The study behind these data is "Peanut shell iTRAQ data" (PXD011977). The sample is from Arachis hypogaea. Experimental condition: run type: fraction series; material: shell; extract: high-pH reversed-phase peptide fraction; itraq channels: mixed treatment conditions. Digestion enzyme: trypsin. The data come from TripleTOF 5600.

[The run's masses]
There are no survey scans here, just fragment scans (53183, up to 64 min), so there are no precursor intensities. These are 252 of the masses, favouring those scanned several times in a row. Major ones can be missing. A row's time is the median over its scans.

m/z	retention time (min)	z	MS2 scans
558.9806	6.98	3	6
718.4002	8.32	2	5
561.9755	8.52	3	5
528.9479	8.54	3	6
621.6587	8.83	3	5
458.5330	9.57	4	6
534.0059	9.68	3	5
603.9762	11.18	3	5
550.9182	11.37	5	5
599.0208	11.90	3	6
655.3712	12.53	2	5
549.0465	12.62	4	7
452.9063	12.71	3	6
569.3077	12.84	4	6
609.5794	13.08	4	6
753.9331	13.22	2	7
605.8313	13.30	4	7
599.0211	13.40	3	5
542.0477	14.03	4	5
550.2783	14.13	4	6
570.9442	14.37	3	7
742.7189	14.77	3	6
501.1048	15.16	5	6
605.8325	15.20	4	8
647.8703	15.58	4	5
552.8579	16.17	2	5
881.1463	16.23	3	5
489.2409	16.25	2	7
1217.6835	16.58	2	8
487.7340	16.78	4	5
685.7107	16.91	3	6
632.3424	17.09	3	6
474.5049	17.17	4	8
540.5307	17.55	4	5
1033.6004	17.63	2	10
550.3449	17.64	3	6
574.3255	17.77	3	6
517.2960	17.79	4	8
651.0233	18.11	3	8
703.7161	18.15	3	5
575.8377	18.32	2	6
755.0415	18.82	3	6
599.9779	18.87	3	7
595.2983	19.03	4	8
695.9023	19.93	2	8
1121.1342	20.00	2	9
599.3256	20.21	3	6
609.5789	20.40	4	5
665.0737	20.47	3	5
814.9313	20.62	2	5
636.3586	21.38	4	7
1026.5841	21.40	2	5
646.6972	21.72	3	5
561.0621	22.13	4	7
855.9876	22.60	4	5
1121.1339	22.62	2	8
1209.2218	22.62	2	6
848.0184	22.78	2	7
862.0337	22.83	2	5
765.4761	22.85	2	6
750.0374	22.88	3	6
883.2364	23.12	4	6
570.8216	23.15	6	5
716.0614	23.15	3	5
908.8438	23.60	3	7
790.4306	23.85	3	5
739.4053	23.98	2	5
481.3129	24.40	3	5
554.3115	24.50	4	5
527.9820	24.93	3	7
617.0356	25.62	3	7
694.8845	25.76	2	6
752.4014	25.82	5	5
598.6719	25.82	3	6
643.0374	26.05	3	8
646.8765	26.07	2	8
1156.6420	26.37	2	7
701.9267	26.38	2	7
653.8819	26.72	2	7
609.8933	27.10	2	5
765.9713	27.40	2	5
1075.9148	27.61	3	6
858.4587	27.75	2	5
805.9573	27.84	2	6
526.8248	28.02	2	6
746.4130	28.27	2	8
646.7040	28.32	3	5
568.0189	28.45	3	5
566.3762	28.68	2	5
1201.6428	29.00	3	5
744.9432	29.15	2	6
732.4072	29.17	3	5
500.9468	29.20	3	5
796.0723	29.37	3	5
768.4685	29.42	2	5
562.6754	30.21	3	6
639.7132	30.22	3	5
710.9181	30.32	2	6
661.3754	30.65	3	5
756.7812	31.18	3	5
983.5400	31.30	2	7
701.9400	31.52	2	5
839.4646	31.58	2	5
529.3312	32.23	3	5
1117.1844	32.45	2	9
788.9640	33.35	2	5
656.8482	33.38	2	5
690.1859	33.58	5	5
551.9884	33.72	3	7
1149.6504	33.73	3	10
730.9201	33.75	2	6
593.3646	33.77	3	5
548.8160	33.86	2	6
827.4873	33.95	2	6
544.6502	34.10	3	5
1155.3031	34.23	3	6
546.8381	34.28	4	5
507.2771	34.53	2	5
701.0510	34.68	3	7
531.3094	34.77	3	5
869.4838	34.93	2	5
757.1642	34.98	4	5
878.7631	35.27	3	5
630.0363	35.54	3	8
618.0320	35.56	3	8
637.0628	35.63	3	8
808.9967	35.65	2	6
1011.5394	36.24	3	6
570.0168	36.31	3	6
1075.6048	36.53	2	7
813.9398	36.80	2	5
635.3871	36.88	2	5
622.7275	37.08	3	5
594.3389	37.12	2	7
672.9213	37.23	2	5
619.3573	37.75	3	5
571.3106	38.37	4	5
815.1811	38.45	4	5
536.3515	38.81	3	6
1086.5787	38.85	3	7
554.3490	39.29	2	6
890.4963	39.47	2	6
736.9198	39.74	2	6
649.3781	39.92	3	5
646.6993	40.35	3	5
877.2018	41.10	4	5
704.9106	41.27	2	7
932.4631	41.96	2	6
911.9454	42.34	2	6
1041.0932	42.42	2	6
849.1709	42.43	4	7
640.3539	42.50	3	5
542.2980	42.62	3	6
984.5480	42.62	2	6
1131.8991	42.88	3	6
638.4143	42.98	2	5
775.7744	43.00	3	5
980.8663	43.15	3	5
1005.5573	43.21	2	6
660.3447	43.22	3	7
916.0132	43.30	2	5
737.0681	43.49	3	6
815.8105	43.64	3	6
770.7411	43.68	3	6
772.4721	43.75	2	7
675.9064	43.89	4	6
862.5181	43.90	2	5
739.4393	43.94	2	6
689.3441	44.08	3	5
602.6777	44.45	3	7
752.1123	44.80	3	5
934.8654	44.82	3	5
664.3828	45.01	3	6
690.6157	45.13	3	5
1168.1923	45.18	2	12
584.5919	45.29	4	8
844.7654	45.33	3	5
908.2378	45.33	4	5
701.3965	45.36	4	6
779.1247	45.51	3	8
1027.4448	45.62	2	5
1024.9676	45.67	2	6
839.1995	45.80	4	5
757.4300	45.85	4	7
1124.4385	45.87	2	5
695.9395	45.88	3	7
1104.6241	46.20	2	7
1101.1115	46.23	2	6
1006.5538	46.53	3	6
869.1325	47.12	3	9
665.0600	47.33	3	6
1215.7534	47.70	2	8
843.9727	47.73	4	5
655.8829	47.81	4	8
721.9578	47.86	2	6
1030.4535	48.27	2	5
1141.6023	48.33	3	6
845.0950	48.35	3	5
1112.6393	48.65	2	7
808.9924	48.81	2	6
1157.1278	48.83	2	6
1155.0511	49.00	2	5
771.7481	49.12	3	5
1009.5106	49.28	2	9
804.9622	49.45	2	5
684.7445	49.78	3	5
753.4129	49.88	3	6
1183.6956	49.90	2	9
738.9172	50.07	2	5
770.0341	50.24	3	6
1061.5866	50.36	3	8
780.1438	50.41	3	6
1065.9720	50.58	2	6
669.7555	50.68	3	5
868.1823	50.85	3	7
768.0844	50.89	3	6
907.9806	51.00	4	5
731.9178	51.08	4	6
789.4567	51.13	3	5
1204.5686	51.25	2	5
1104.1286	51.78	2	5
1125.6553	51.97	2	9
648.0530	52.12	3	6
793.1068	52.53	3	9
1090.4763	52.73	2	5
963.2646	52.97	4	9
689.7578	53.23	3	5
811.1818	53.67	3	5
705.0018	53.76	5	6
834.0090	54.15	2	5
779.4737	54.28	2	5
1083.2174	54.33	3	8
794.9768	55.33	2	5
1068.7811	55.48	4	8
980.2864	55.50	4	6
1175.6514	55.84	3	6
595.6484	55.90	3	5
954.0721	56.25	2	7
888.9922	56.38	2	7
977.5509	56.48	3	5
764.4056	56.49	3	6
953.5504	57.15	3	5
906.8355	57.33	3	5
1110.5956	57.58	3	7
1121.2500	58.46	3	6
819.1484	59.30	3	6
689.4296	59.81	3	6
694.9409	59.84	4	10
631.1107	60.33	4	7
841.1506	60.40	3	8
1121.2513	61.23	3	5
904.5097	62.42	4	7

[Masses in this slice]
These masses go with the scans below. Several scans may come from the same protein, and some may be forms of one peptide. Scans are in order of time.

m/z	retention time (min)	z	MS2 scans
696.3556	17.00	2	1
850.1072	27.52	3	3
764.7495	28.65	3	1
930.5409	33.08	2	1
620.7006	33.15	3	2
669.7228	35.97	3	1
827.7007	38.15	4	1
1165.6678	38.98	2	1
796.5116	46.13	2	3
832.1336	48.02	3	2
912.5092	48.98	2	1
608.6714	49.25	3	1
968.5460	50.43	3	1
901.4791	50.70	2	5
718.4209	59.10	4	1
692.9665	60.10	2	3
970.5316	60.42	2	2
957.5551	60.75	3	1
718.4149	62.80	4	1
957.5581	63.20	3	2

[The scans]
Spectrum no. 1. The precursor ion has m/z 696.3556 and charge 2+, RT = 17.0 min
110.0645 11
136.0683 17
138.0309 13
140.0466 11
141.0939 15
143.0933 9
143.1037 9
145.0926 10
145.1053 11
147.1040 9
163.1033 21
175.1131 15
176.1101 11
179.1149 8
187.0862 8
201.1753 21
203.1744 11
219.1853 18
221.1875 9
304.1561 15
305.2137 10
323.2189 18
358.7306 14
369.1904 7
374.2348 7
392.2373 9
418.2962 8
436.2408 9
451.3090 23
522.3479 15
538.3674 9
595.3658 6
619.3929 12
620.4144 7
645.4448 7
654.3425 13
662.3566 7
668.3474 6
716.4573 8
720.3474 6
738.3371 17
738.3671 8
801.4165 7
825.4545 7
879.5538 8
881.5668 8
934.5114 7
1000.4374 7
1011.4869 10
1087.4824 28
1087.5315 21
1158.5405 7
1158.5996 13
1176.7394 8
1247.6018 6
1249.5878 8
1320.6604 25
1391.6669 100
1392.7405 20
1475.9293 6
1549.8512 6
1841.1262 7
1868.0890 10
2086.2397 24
Proposed sequence: [+304.2054]-SFDFASEER
Confidence: 90%
From: valine--tRNA ligase (Ahy_B06g083982, A0A444YQZ8)
Ion assignments:
304.1561	y2
305.2137	whole tag
392.2373	b1
654.3425	b3
738.3371	y6
801.4165	b4
1000.4374	y8
1391.6669	precursor

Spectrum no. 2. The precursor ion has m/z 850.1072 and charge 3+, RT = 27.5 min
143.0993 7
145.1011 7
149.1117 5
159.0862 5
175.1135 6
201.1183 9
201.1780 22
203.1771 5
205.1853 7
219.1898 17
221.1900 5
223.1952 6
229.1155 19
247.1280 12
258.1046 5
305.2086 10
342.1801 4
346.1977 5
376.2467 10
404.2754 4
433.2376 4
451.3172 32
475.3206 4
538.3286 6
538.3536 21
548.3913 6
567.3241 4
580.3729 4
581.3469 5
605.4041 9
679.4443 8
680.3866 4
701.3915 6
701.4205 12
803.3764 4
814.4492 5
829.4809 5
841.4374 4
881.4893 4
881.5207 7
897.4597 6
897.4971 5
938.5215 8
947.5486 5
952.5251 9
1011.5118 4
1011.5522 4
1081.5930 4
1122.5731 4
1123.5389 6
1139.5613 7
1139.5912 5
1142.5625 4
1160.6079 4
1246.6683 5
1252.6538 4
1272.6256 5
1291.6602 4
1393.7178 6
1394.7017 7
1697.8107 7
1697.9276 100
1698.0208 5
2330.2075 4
Proposed sequence: [+304.2054]-ASASFENQLSQEASDVEK[+304.2054]
Confidence: 90%
From: NADPH-protochlorophyllide oxidoreductase (Ahy_A08g040226, A0A445BZ81)
Ion assignments:
376.2467	b1
451.3172	y1
881.4893	y5
897.4597	b6
952.5251	y6
1011.5118	b7
1139.5613	b8
1252.6538	b9

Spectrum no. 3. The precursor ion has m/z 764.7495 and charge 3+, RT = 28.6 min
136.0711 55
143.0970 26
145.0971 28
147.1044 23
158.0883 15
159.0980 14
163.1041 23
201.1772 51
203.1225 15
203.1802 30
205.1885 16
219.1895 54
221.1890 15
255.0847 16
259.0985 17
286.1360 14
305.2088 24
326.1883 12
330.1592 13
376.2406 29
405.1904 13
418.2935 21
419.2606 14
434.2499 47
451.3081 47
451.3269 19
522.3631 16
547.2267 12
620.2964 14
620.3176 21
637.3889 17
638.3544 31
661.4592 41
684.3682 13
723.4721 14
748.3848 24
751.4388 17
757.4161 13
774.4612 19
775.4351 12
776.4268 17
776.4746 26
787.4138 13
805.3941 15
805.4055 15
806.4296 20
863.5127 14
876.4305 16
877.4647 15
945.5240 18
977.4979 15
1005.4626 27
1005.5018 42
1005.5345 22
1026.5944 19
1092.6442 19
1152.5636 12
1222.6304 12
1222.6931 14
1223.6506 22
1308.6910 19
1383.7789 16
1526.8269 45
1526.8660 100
Proposed sequence: [+304.2054]-AEDQGAEFISYDPIK[+304.2054] at M+1
Confidence: 98%
From: Nucleoporin autopeptidase (Ahy_B05g075683, A0A444Z1T3)
Ion assignments:
451.3269	y1
620.3176	b3
661.4592	y3
748.3848	b4
776.4746	y4
805.3941	b5
876.4305	b6
1005.4626	b7
1026.5944	y6
1152.5636	b8
1526.8269	y11-17

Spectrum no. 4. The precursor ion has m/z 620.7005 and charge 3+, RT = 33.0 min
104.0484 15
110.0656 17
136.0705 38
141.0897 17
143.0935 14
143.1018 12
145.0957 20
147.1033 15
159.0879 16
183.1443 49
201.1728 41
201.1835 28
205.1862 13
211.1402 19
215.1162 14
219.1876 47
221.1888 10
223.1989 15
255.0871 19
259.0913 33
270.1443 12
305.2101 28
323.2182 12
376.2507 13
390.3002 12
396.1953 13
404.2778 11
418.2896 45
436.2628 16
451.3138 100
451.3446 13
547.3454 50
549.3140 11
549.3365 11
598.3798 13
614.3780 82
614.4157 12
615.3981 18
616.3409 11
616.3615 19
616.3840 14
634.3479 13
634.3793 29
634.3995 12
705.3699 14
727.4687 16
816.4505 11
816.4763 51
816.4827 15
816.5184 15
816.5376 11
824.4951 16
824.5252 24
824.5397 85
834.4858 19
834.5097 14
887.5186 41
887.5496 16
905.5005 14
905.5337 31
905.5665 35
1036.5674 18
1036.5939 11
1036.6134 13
Proposed sequence: [+304.2054]-LESISAMPIYK[+304.2054]
Confidence: 99%
From: Nucleoporin autopeptidase (Ahy_B05g075683, A0A444Z1T3)
Ion assignments:
390.3002	a1
418.2896	b1
451.3138	y1
547.3454	b2
614.3780	y2
616.3615	b3-18
634.3793	b3
727.4687	y3
816.4763	b5-18
824.5252	y4
834.4858	b5
887.5186	b6-18
905.5337	b6
1036.5674	b7

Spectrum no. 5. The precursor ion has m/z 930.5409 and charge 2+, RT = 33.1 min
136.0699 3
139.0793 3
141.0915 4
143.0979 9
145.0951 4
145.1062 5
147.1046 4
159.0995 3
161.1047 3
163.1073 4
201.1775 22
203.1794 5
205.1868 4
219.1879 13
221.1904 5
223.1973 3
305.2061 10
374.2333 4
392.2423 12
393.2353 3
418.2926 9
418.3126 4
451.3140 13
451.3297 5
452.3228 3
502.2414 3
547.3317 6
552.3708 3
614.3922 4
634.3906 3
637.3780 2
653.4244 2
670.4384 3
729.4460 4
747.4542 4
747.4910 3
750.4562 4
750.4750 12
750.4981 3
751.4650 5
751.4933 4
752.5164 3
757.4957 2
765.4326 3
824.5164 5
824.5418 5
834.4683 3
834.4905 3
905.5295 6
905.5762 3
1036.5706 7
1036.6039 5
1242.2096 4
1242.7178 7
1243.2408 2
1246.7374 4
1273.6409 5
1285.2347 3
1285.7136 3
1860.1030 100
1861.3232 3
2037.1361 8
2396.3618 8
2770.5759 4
Same neutral mass as scan 4, at another charge and at about the same time. The peaks in common include that scan's b1, b2, b5, b6, b7, y1, y2 and y4.
Proposed sequence: [+304.2054]-LESISAMPIYK[+304.2054]
Confidence: 90%
From: Nucleoporin autopeptidase (Ahy_B05g075683, A0A444Z1T3)
Ion assignments:
418.2926	b1
451.3140	y1
547.3317	b2
614.3922	y2
729.4460	b4-18
747.4542	b4
824.5164	y4
834.4905	b5
905.5295	b6
1036.5706	b7

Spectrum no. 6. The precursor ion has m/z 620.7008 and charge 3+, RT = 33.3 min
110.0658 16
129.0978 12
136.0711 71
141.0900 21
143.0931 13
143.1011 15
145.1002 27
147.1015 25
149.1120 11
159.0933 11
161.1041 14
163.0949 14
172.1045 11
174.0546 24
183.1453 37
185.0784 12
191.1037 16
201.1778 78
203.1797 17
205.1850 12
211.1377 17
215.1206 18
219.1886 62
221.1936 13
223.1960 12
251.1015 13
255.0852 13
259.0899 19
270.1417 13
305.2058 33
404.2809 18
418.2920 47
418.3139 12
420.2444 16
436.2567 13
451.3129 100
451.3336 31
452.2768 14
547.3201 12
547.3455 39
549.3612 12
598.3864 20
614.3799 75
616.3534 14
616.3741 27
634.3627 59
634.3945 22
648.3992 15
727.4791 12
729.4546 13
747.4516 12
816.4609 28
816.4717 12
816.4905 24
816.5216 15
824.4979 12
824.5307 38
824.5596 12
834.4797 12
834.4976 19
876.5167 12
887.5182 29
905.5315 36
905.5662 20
The same precursor as scan 4 and at about the same time. Recurring here: scan 4's b1, b2, b5, b6, y1, y2, y3 and y4.
Proposed sequence: [+304.2054]-LESISAMPIYK[+304.2054]
Confidence: 99%
From: Nucleoporin autopeptidase (Ahy_B05g075683, A0A444Z1T3)
Ion assignments:
418.2920	b1
451.3129	y1
547.3455	b2
614.3799	y2
616.3534	b3-18
634.3627	b3
727.4791	y3
729.4546	b4-18
747.4516	b4
816.4717	b5-18
824.5307	y4
834.4797	b5
887.5182	b6-18
905.5315	b6

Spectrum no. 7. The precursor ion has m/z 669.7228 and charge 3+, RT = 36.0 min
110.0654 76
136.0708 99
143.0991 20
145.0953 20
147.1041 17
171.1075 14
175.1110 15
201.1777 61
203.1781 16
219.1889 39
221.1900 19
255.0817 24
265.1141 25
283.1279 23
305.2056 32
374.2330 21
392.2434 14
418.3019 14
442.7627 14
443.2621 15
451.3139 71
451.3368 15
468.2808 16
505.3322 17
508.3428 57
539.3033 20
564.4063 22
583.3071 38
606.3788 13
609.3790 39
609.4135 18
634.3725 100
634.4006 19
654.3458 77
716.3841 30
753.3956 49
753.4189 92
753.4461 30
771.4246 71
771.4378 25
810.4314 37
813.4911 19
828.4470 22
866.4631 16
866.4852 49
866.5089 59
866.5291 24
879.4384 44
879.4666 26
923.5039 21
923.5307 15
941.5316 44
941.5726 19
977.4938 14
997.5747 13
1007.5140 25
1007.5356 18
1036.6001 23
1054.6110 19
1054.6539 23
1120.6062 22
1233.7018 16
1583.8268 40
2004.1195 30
Proposed sequence: [+304.2054]-YDAVILGASGFTGK[+304.2054]
Confidence: 99%
From: Saccharopine dehydrogenase NADP binding domain-containing protein (Ahy_A04g017594, A0A445DBJ9)
Ion assignments:
451.3139	y1
468.2808	b1
508.3428	y2
583.3071	b2
609.3790	y3
654.3458	b3
753.4189	b4
813.4911	y5
866.4852	b5
1036.6001	b7
1233.7018	b10-18

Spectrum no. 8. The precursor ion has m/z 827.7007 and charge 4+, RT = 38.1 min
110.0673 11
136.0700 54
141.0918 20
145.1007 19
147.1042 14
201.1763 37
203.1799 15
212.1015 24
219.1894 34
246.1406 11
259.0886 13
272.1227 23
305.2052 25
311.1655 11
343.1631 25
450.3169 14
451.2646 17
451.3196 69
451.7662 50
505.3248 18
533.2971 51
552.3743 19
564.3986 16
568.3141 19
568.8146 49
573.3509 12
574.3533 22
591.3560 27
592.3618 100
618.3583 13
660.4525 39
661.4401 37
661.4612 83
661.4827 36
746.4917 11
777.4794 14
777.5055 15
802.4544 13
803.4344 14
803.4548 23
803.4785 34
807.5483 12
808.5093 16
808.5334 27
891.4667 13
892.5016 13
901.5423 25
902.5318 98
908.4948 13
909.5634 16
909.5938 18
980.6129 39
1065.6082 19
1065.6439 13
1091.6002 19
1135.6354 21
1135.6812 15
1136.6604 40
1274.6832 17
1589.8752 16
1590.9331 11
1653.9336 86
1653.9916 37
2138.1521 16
Proposed sequence: [+304.2054]-NMITGAAQMDGGILVVSAPDGPMPQTK[+304.2054]
Confidence: 60%
Alternatives: none of these 40%
From: Elongation factor Tu (Ahy_B06g080075, A0A444YGW9), if the peptide is right
Ion assignments:
451.3196	y1
552.3743	y2
777.4794	y4
803.4344	b5-18
892.5016	b6
1091.6002	b8
1274.6832	y9

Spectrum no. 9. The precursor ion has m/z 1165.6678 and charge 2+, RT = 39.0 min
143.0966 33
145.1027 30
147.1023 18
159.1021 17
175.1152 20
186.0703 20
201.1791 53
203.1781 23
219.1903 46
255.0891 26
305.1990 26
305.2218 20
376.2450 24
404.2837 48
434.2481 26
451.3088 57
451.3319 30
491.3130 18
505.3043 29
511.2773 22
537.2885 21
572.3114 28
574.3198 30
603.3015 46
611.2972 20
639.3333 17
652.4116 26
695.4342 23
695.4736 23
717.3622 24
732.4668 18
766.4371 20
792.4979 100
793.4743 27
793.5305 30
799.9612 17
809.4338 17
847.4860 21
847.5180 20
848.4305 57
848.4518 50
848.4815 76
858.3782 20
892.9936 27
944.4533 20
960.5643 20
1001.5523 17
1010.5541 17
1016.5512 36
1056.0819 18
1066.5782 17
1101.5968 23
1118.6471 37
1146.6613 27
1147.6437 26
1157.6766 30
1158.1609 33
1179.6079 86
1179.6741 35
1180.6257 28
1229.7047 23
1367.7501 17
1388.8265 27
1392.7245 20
Proposed sequence: [+304.2054]-VSLQDLADTYQPPFK[+304.2054]
Confidence: 90%
From: Fibronectin type III-like domain-containing protein (Ahy_A07g033557, A0A445C9U1)
Ion assignments:
404.2837	b1
491.3130	b2
695.4342	y3
732.4668	b4
792.4979	y4
847.4860	b5
960.5643	b6
1066.5782	y6-17
1392.7245	b10-18

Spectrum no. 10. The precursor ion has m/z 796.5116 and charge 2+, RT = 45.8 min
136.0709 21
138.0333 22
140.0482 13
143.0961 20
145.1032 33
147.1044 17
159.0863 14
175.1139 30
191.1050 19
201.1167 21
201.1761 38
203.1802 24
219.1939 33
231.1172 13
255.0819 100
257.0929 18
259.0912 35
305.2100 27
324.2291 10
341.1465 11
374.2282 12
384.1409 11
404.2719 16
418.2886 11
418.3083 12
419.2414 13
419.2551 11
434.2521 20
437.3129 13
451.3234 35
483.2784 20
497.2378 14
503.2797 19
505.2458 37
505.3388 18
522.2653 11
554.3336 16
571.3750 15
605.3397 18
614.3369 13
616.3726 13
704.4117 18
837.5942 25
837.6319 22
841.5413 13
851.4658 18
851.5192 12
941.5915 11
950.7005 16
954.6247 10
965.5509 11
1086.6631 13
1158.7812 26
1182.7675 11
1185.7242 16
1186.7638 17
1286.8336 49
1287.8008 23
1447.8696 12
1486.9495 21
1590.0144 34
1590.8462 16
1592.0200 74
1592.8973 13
Proposed sequence: no confident match

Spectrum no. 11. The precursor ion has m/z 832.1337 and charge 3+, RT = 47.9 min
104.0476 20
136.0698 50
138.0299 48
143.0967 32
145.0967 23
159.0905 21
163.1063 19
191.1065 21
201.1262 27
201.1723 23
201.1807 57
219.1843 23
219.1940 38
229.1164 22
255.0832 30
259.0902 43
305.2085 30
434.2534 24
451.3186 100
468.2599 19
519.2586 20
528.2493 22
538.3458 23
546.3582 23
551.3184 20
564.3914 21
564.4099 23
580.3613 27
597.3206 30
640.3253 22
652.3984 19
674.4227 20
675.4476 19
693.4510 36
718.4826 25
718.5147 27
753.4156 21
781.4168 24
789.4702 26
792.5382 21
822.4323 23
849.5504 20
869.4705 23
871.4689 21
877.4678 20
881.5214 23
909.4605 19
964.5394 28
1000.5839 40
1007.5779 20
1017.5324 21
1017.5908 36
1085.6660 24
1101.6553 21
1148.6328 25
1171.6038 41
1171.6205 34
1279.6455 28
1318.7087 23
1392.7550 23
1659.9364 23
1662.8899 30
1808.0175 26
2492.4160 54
Proposed sequence: [+304.2054]-EYPQSYVFVIDMPGLK[+304.2054]
Confidence: 99%
From: SHSP domain-containing protein (Ahy_A07g033254, A0A445C8Q9)
Ion assignments:
434.2534	b1
451.3186	y1
564.4099	y2
597.3206	b2
718.4826	y4
822.4323	b4
909.4605	b5
964.5394	y6
1171.6038	b7

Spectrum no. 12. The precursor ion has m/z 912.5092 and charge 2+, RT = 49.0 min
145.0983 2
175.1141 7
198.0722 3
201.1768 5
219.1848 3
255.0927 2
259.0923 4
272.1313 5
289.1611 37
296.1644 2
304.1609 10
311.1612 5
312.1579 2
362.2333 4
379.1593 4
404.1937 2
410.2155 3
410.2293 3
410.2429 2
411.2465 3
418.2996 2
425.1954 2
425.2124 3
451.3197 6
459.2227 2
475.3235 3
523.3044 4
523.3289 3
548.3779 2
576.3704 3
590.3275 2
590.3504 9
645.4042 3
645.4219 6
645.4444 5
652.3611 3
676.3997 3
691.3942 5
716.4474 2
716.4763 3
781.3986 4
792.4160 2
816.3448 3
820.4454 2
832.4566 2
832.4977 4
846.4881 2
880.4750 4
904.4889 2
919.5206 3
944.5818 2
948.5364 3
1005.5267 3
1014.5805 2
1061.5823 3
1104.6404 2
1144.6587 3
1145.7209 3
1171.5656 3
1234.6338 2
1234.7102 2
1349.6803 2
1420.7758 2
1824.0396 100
Proposed sequence: [+304.2054]-GLDLESLIQFN[+0.9840]NR
Confidence: 99%
From: Nucleoporin autopeptidase (Ahy_B05g075683, A0A444Z1T3)
Ion assignments:
272.1313	y2-17
289.1611	y2
362.2333	b1
404.1937	y3
475.3235	b2
590.3504	b3
832.4566	b5
919.5206	b6
1014.5805	b7-18
1234.6338	y10
1349.6803	y11
1420.7758	b10

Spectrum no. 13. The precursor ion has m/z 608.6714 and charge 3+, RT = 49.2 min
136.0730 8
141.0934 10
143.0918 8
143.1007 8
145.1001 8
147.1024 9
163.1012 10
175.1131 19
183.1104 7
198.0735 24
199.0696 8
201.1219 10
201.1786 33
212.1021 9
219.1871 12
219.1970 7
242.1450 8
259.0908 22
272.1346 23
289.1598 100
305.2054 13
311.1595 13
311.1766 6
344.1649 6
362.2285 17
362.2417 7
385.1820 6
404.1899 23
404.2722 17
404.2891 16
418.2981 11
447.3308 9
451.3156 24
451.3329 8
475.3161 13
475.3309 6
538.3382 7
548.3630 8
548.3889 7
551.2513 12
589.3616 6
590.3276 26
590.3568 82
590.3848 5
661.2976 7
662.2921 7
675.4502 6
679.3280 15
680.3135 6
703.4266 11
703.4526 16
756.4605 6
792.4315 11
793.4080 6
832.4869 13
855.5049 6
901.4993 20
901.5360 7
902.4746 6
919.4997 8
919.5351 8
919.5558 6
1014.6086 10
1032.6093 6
Same neutral mass as scan 12, at another charge and at about the same time. The peaks in common include scan 12's b1, b2, b3, b6, y2 and y3.
Proposed sequence: [+304.2054]-GLDLESLIQFN[+0.9840]NR
Confidence: 99%
From: Nucleoporin autopeptidase (Ahy_B05g075683, A0A444Z1T3)
Ion assignments:
183.1104	internal-SL-18
201.1219	internal-SL
272.1346	y2-17
289.1598	y2
362.2285	b1
404.1899	y3
447.3308	a2
475.3161	b2
551.2513	y4
590.3568	b3
662.2921	y5-17
679.3280	y5
703.4266	b4
832.4869	b5
901.4993	b6-18
919.4997	b6

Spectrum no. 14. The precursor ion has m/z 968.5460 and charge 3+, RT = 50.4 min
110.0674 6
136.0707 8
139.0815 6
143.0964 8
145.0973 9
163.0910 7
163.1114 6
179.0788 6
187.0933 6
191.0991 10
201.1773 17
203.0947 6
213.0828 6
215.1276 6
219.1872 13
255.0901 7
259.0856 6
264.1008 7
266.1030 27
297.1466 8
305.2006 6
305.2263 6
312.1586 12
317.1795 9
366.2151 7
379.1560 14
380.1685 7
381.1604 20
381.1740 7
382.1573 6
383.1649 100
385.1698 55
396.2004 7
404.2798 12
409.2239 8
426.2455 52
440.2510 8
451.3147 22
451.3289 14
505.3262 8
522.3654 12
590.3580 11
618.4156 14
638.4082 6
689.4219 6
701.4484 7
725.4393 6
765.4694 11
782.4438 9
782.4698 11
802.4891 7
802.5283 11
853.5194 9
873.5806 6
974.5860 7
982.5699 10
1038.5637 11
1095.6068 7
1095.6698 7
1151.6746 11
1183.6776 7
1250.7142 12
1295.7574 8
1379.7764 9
Proposed sequence: [+304.2054]-SILM[+15.9949]EGSLVETQSILEAGSVLPPGR
Confidence: 90%
From: Uncharacterized protein (Ahy_B03g064011, A0A444ZYG1)
Ion assignments:
409.2239	y4-17
426.2455	y4
505.3262	b2
618.4156	b3
638.4082	y6
725.4393	y7
765.4694	b4
782.4438	y8
1038.5637	b7
1095.6068	y11
1250.7142	b9
1295.7574	y13
1379.7764	b10

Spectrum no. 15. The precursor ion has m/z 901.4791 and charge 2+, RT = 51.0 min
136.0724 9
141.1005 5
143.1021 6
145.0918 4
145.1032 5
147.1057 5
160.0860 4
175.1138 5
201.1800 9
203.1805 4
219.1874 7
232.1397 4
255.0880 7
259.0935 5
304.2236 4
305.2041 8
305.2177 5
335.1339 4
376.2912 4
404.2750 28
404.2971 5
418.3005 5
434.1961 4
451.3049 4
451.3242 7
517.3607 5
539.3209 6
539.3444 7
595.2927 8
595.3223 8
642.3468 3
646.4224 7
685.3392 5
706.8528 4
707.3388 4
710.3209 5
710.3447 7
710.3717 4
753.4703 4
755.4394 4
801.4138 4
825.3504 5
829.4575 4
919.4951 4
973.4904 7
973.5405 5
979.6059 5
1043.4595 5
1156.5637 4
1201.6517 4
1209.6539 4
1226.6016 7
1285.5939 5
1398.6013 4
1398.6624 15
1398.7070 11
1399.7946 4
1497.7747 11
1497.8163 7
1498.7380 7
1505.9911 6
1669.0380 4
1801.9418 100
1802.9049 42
Proposed sequence: [+304.2054]-VLEISMN[+0.9840]DSWFR
Confidence: 40%
Alternatives: [+304.2054]-VLEISMNDSWFR at M+1 25%; none of these 35%
From: Agmatine deiminase (Ahy_A01g000271, A0A445EJP7), if the peptide is right
Ion assignments (first sequence):
376.2912	a1
404.2750	b1
517.3607	b2
595.2927	y4
710.3209	y5
825.3504	y6
1398.6013	y11

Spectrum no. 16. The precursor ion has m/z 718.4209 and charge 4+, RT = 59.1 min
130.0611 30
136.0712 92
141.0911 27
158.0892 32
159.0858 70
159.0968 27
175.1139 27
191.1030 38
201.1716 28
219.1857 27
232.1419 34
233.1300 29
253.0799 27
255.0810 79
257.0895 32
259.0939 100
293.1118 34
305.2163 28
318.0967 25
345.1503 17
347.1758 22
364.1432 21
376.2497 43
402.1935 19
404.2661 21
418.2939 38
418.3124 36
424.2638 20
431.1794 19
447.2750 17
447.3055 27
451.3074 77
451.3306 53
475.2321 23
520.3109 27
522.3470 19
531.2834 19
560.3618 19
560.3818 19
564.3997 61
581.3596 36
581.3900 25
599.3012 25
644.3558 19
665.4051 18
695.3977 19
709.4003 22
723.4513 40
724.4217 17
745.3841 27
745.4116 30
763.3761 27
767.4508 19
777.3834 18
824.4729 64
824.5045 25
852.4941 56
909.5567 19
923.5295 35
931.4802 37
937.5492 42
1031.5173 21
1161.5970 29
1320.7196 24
Proposed sequence: [+304.2054]-LYWGIAADGSVVISDDLQVIK[+304.2054]
Confidence: 90%
From: DUF3700 domain-containing protein (Ahy_A08g040233, A0A445BYK5)
Ion assignments:
418.2939	b1
564.3997	y2
581.3596	b2
767.4508	b3
824.4729	b4
909.5567	a5
937.5492	b5

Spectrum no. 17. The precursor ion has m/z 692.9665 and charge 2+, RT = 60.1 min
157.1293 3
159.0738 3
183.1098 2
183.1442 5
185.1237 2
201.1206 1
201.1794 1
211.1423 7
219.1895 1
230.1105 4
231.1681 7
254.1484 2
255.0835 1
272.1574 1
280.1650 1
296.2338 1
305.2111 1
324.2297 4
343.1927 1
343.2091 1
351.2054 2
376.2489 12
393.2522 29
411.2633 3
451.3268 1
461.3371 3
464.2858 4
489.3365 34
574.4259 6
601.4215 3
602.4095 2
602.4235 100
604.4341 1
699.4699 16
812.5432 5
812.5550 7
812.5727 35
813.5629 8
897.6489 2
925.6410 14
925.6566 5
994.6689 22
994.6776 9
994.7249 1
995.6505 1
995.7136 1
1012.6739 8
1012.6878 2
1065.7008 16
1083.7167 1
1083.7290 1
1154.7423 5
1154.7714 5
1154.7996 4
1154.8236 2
Proposed sequence: no confident match

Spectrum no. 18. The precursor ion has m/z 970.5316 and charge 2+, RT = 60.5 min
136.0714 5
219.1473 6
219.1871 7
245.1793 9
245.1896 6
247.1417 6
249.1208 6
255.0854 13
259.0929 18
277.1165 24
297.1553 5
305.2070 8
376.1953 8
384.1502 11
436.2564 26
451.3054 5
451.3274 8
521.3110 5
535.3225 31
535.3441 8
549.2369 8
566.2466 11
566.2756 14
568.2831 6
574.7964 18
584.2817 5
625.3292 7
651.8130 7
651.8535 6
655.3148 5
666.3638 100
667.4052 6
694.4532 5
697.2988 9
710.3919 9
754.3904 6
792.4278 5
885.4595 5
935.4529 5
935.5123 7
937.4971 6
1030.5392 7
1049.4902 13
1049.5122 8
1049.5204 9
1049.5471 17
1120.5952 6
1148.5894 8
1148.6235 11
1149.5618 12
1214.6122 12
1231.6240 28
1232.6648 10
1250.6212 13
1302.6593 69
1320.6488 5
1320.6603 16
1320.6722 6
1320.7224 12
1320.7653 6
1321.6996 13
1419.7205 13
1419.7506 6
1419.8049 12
Proposed sequence: [+304.2054]-MVMPGDNVTAVFELI
Confidence: 99%
From: Elongation factor Tu (Ahy_B06g080075, A0A444YGW9)
Ion assignments:
245.1896	y2
384.1502	internal-PGDN
436.2564	b1
535.3225	b2
666.3638	b3
935.4529	b6
1049.5122	b7
1120.5952	y10
1148.5894	b8
1231.6240	b9-18
1302.6593	b10-18
1320.6603	b10
1419.7205	b11

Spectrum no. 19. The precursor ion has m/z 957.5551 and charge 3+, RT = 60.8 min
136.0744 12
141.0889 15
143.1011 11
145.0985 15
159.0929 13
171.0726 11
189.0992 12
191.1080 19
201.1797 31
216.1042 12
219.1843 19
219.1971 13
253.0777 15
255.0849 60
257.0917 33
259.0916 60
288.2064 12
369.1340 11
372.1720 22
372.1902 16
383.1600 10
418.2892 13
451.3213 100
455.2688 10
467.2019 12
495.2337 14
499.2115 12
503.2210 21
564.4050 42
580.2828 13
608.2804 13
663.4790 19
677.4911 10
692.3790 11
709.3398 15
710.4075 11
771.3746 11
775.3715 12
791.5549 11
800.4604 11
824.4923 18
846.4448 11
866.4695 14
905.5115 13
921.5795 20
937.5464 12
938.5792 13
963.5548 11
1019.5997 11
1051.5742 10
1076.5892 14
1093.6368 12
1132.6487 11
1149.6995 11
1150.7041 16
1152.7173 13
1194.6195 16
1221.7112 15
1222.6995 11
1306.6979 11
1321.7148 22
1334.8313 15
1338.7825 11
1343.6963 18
Same neutral mass as scan 16, at another charge, but 2 min later. Shared peaks include that scan's b1, b5 and y2.
Proposed sequence: [+304.2054]-LYWGIAADGSVVISDDLQVIK[+304.2054]
Confidence: 90%
From: DUF3700 domain-containing protein (Ahy_A08g040233, A0A445BYK5)
Ion assignments:
136.0744	immonium Y
159.0929	immonium W
418.2892	b1
451.3213	y1
564.4050	y2
663.4790	y3
937.5464	b5
1221.7112	y8

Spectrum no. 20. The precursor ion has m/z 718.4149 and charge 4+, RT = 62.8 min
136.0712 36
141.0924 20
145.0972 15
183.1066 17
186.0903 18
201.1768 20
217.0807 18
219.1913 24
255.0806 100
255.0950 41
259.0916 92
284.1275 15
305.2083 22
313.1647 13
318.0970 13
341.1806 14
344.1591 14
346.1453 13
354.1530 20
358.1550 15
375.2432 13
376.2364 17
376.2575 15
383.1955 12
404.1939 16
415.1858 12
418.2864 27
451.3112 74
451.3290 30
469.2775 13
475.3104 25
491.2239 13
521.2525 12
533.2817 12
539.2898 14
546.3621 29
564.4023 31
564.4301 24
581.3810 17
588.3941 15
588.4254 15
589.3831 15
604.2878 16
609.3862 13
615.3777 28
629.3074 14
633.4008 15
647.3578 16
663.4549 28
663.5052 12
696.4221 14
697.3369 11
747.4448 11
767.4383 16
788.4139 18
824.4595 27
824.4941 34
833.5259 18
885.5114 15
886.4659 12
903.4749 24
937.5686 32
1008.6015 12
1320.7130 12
The same precursor as scan 16, but 4 min later. Shared peaks include that scan's b3, b4 and y2.
Proposed sequence: [+304.2054]-LYWGIAADGSVVISDDLQVIK[+304.2054]
Confidence: 90%
From: DUF3700 domain-containing protein (Ahy_A08g040233, A0A445BYK5)
Ion assignments:
564.4023	y2
767.4383	b3
824.4595	b4

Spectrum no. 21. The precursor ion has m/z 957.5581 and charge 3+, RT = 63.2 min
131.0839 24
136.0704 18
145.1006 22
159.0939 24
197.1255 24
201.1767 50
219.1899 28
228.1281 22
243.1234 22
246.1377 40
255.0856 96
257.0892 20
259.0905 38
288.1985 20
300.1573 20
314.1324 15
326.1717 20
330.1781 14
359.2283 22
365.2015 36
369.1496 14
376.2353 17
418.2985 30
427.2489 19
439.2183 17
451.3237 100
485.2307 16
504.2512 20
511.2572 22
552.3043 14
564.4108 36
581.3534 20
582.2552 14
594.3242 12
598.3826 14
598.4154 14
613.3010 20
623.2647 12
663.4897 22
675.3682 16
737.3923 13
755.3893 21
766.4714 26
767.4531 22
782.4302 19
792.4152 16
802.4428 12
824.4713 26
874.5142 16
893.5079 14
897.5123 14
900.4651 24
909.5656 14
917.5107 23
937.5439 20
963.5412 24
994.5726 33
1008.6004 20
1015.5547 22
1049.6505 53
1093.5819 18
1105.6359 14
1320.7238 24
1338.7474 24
Same neutral mass as scan 16, at another charge, but 4 min later. The peaks in common include that scan's b1, b2, b3, b4, b5 and y2.
Proposed sequence: [+304.2054]-LYWGIAADGSVVISDDLQVIK[+304.2054]
Confidence: 90%
From: DUF3700 domain-containing protein (Ahy_A08g040233, A0A445BYK5)
Ion assignments:
159.0939	immonium W
418.2985	b1
451.3237	y1
564.4108	y2
581.3534	b2
663.4897	y3
767.4531	b3
824.4713	b4
909.5656	a5
937.5439	b5
1008.6004	b6
1015.5547	y17-17^2
1320.7238	b10-18

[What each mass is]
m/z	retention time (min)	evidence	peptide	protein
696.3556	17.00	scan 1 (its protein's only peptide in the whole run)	[+304.2054]-SFDFASEER	valine--tRNA ligase (A0A444YQZ8) (rests on one peptide)
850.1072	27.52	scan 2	[+304.2054]-ASASFENQLSQEASDVEK[+304.2054]	NADPH-protochlorophyllide oxidoreductase (A0A445BZ81)
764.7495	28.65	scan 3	[+304.2054]-AEDQGAEFISYDPIK[+304.2054] at M+1	Nucleoporin autopeptidase (A0A444Z1T3)
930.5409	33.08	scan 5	[+304.2054]-LESISAMPIYK[+304.2054]	Nucleoporin autopeptidase (A0A444Z1T3)
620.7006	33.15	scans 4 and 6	[+304.2054]-LESISAMPIYK[+304.2054]	Nucleoporin autopeptidase (A0A444Z1T3)
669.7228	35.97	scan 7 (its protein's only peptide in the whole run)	[+304.2054]-YDAVILGASGFTGK[+304.2054]	Saccharopine dehydrogenase NADP binding domain-containing protein (A0A445DBJ9) (rests on one peptide)
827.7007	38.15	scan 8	[+304.2054]-NMITGAAQMDGGILVVSAPDGPMPQTK[+304.2054] (uncertain)	Elongation factor Tu (A0A444YGW9), if the peptide is right
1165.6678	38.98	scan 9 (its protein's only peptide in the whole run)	[+304.2054]-VSLQDLADTYQPPFK[+304.2054]	Fibronectin type III-like domain-containing protein (A0A445C9U1) (rests on one peptide)
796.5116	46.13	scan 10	unlabelled	-
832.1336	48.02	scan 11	[+304.2054]-EYPQSYVFVIDMPGLK[+304.2054]	SHSP domain-containing protein (A0A445C8Q9)
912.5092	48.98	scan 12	[+304.2054]-GLDLESLIQFN[+0.9840]NR	Nucleoporin autopeptidase (A0A444Z1T3)
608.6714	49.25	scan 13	[+304.2054]-GLDLESLIQFN[+0.9840]NR	Nucleoporin autopeptidase (A0A444Z1T3)
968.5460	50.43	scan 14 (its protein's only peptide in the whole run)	[+304.2054]-SILM[+15.9949]EGSLVETQSILEAGSVLPPGR	Uncharacterized protein (A0A444ZYG1) (rests on one peptide)
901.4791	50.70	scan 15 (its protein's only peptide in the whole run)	[+304.2054]-VLEISMN[+0.9840]DSWFR (only a guess)	Agmatine deiminase (A0A445EJP7), if the peptide is right (rests on one peptide)
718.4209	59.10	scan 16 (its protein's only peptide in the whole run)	[+304.2054]-LYWGIAADGSVVISDDLQVIK[+304.2054]	DUF3700 domain-containing protein (A0A445BYK5) (rests on one peptide)
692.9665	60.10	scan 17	unlabelled	-
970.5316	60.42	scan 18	[+304.2054]-MVMPGDNVTAVFELI	Elongation factor Tu (A0A444YGW9)
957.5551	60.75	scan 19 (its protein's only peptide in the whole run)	[+304.2054]-LYWGIAADGSVVISDDLQVIK[+304.2054]	DUF3700 domain-containing protein (A0A445BYK5) (rests on one peptide)
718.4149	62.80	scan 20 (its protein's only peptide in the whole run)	[+304.2054]-LYWGIAADGSVVISDDLQVIK[+304.2054]	DUF3700 domain-containing protein (A0A445BYK5) (rests on one peptide)
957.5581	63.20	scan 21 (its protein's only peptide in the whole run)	[+304.2054]-LYWGIAADGSVVISDDLQVIK[+304.2054]	DUF3700 domain-containing protein (A0A445BYK5) (rests on one peptide)

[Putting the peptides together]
- Scans 3, 4, 5, 6, 12 and 13: 3 peptides of Nucleoporin autopeptidase (Ahy_B05g075683, A0A444Z1T3). These scans cover residues 468-478, 1048-1060 and 1117-1131 of its 1156 residues.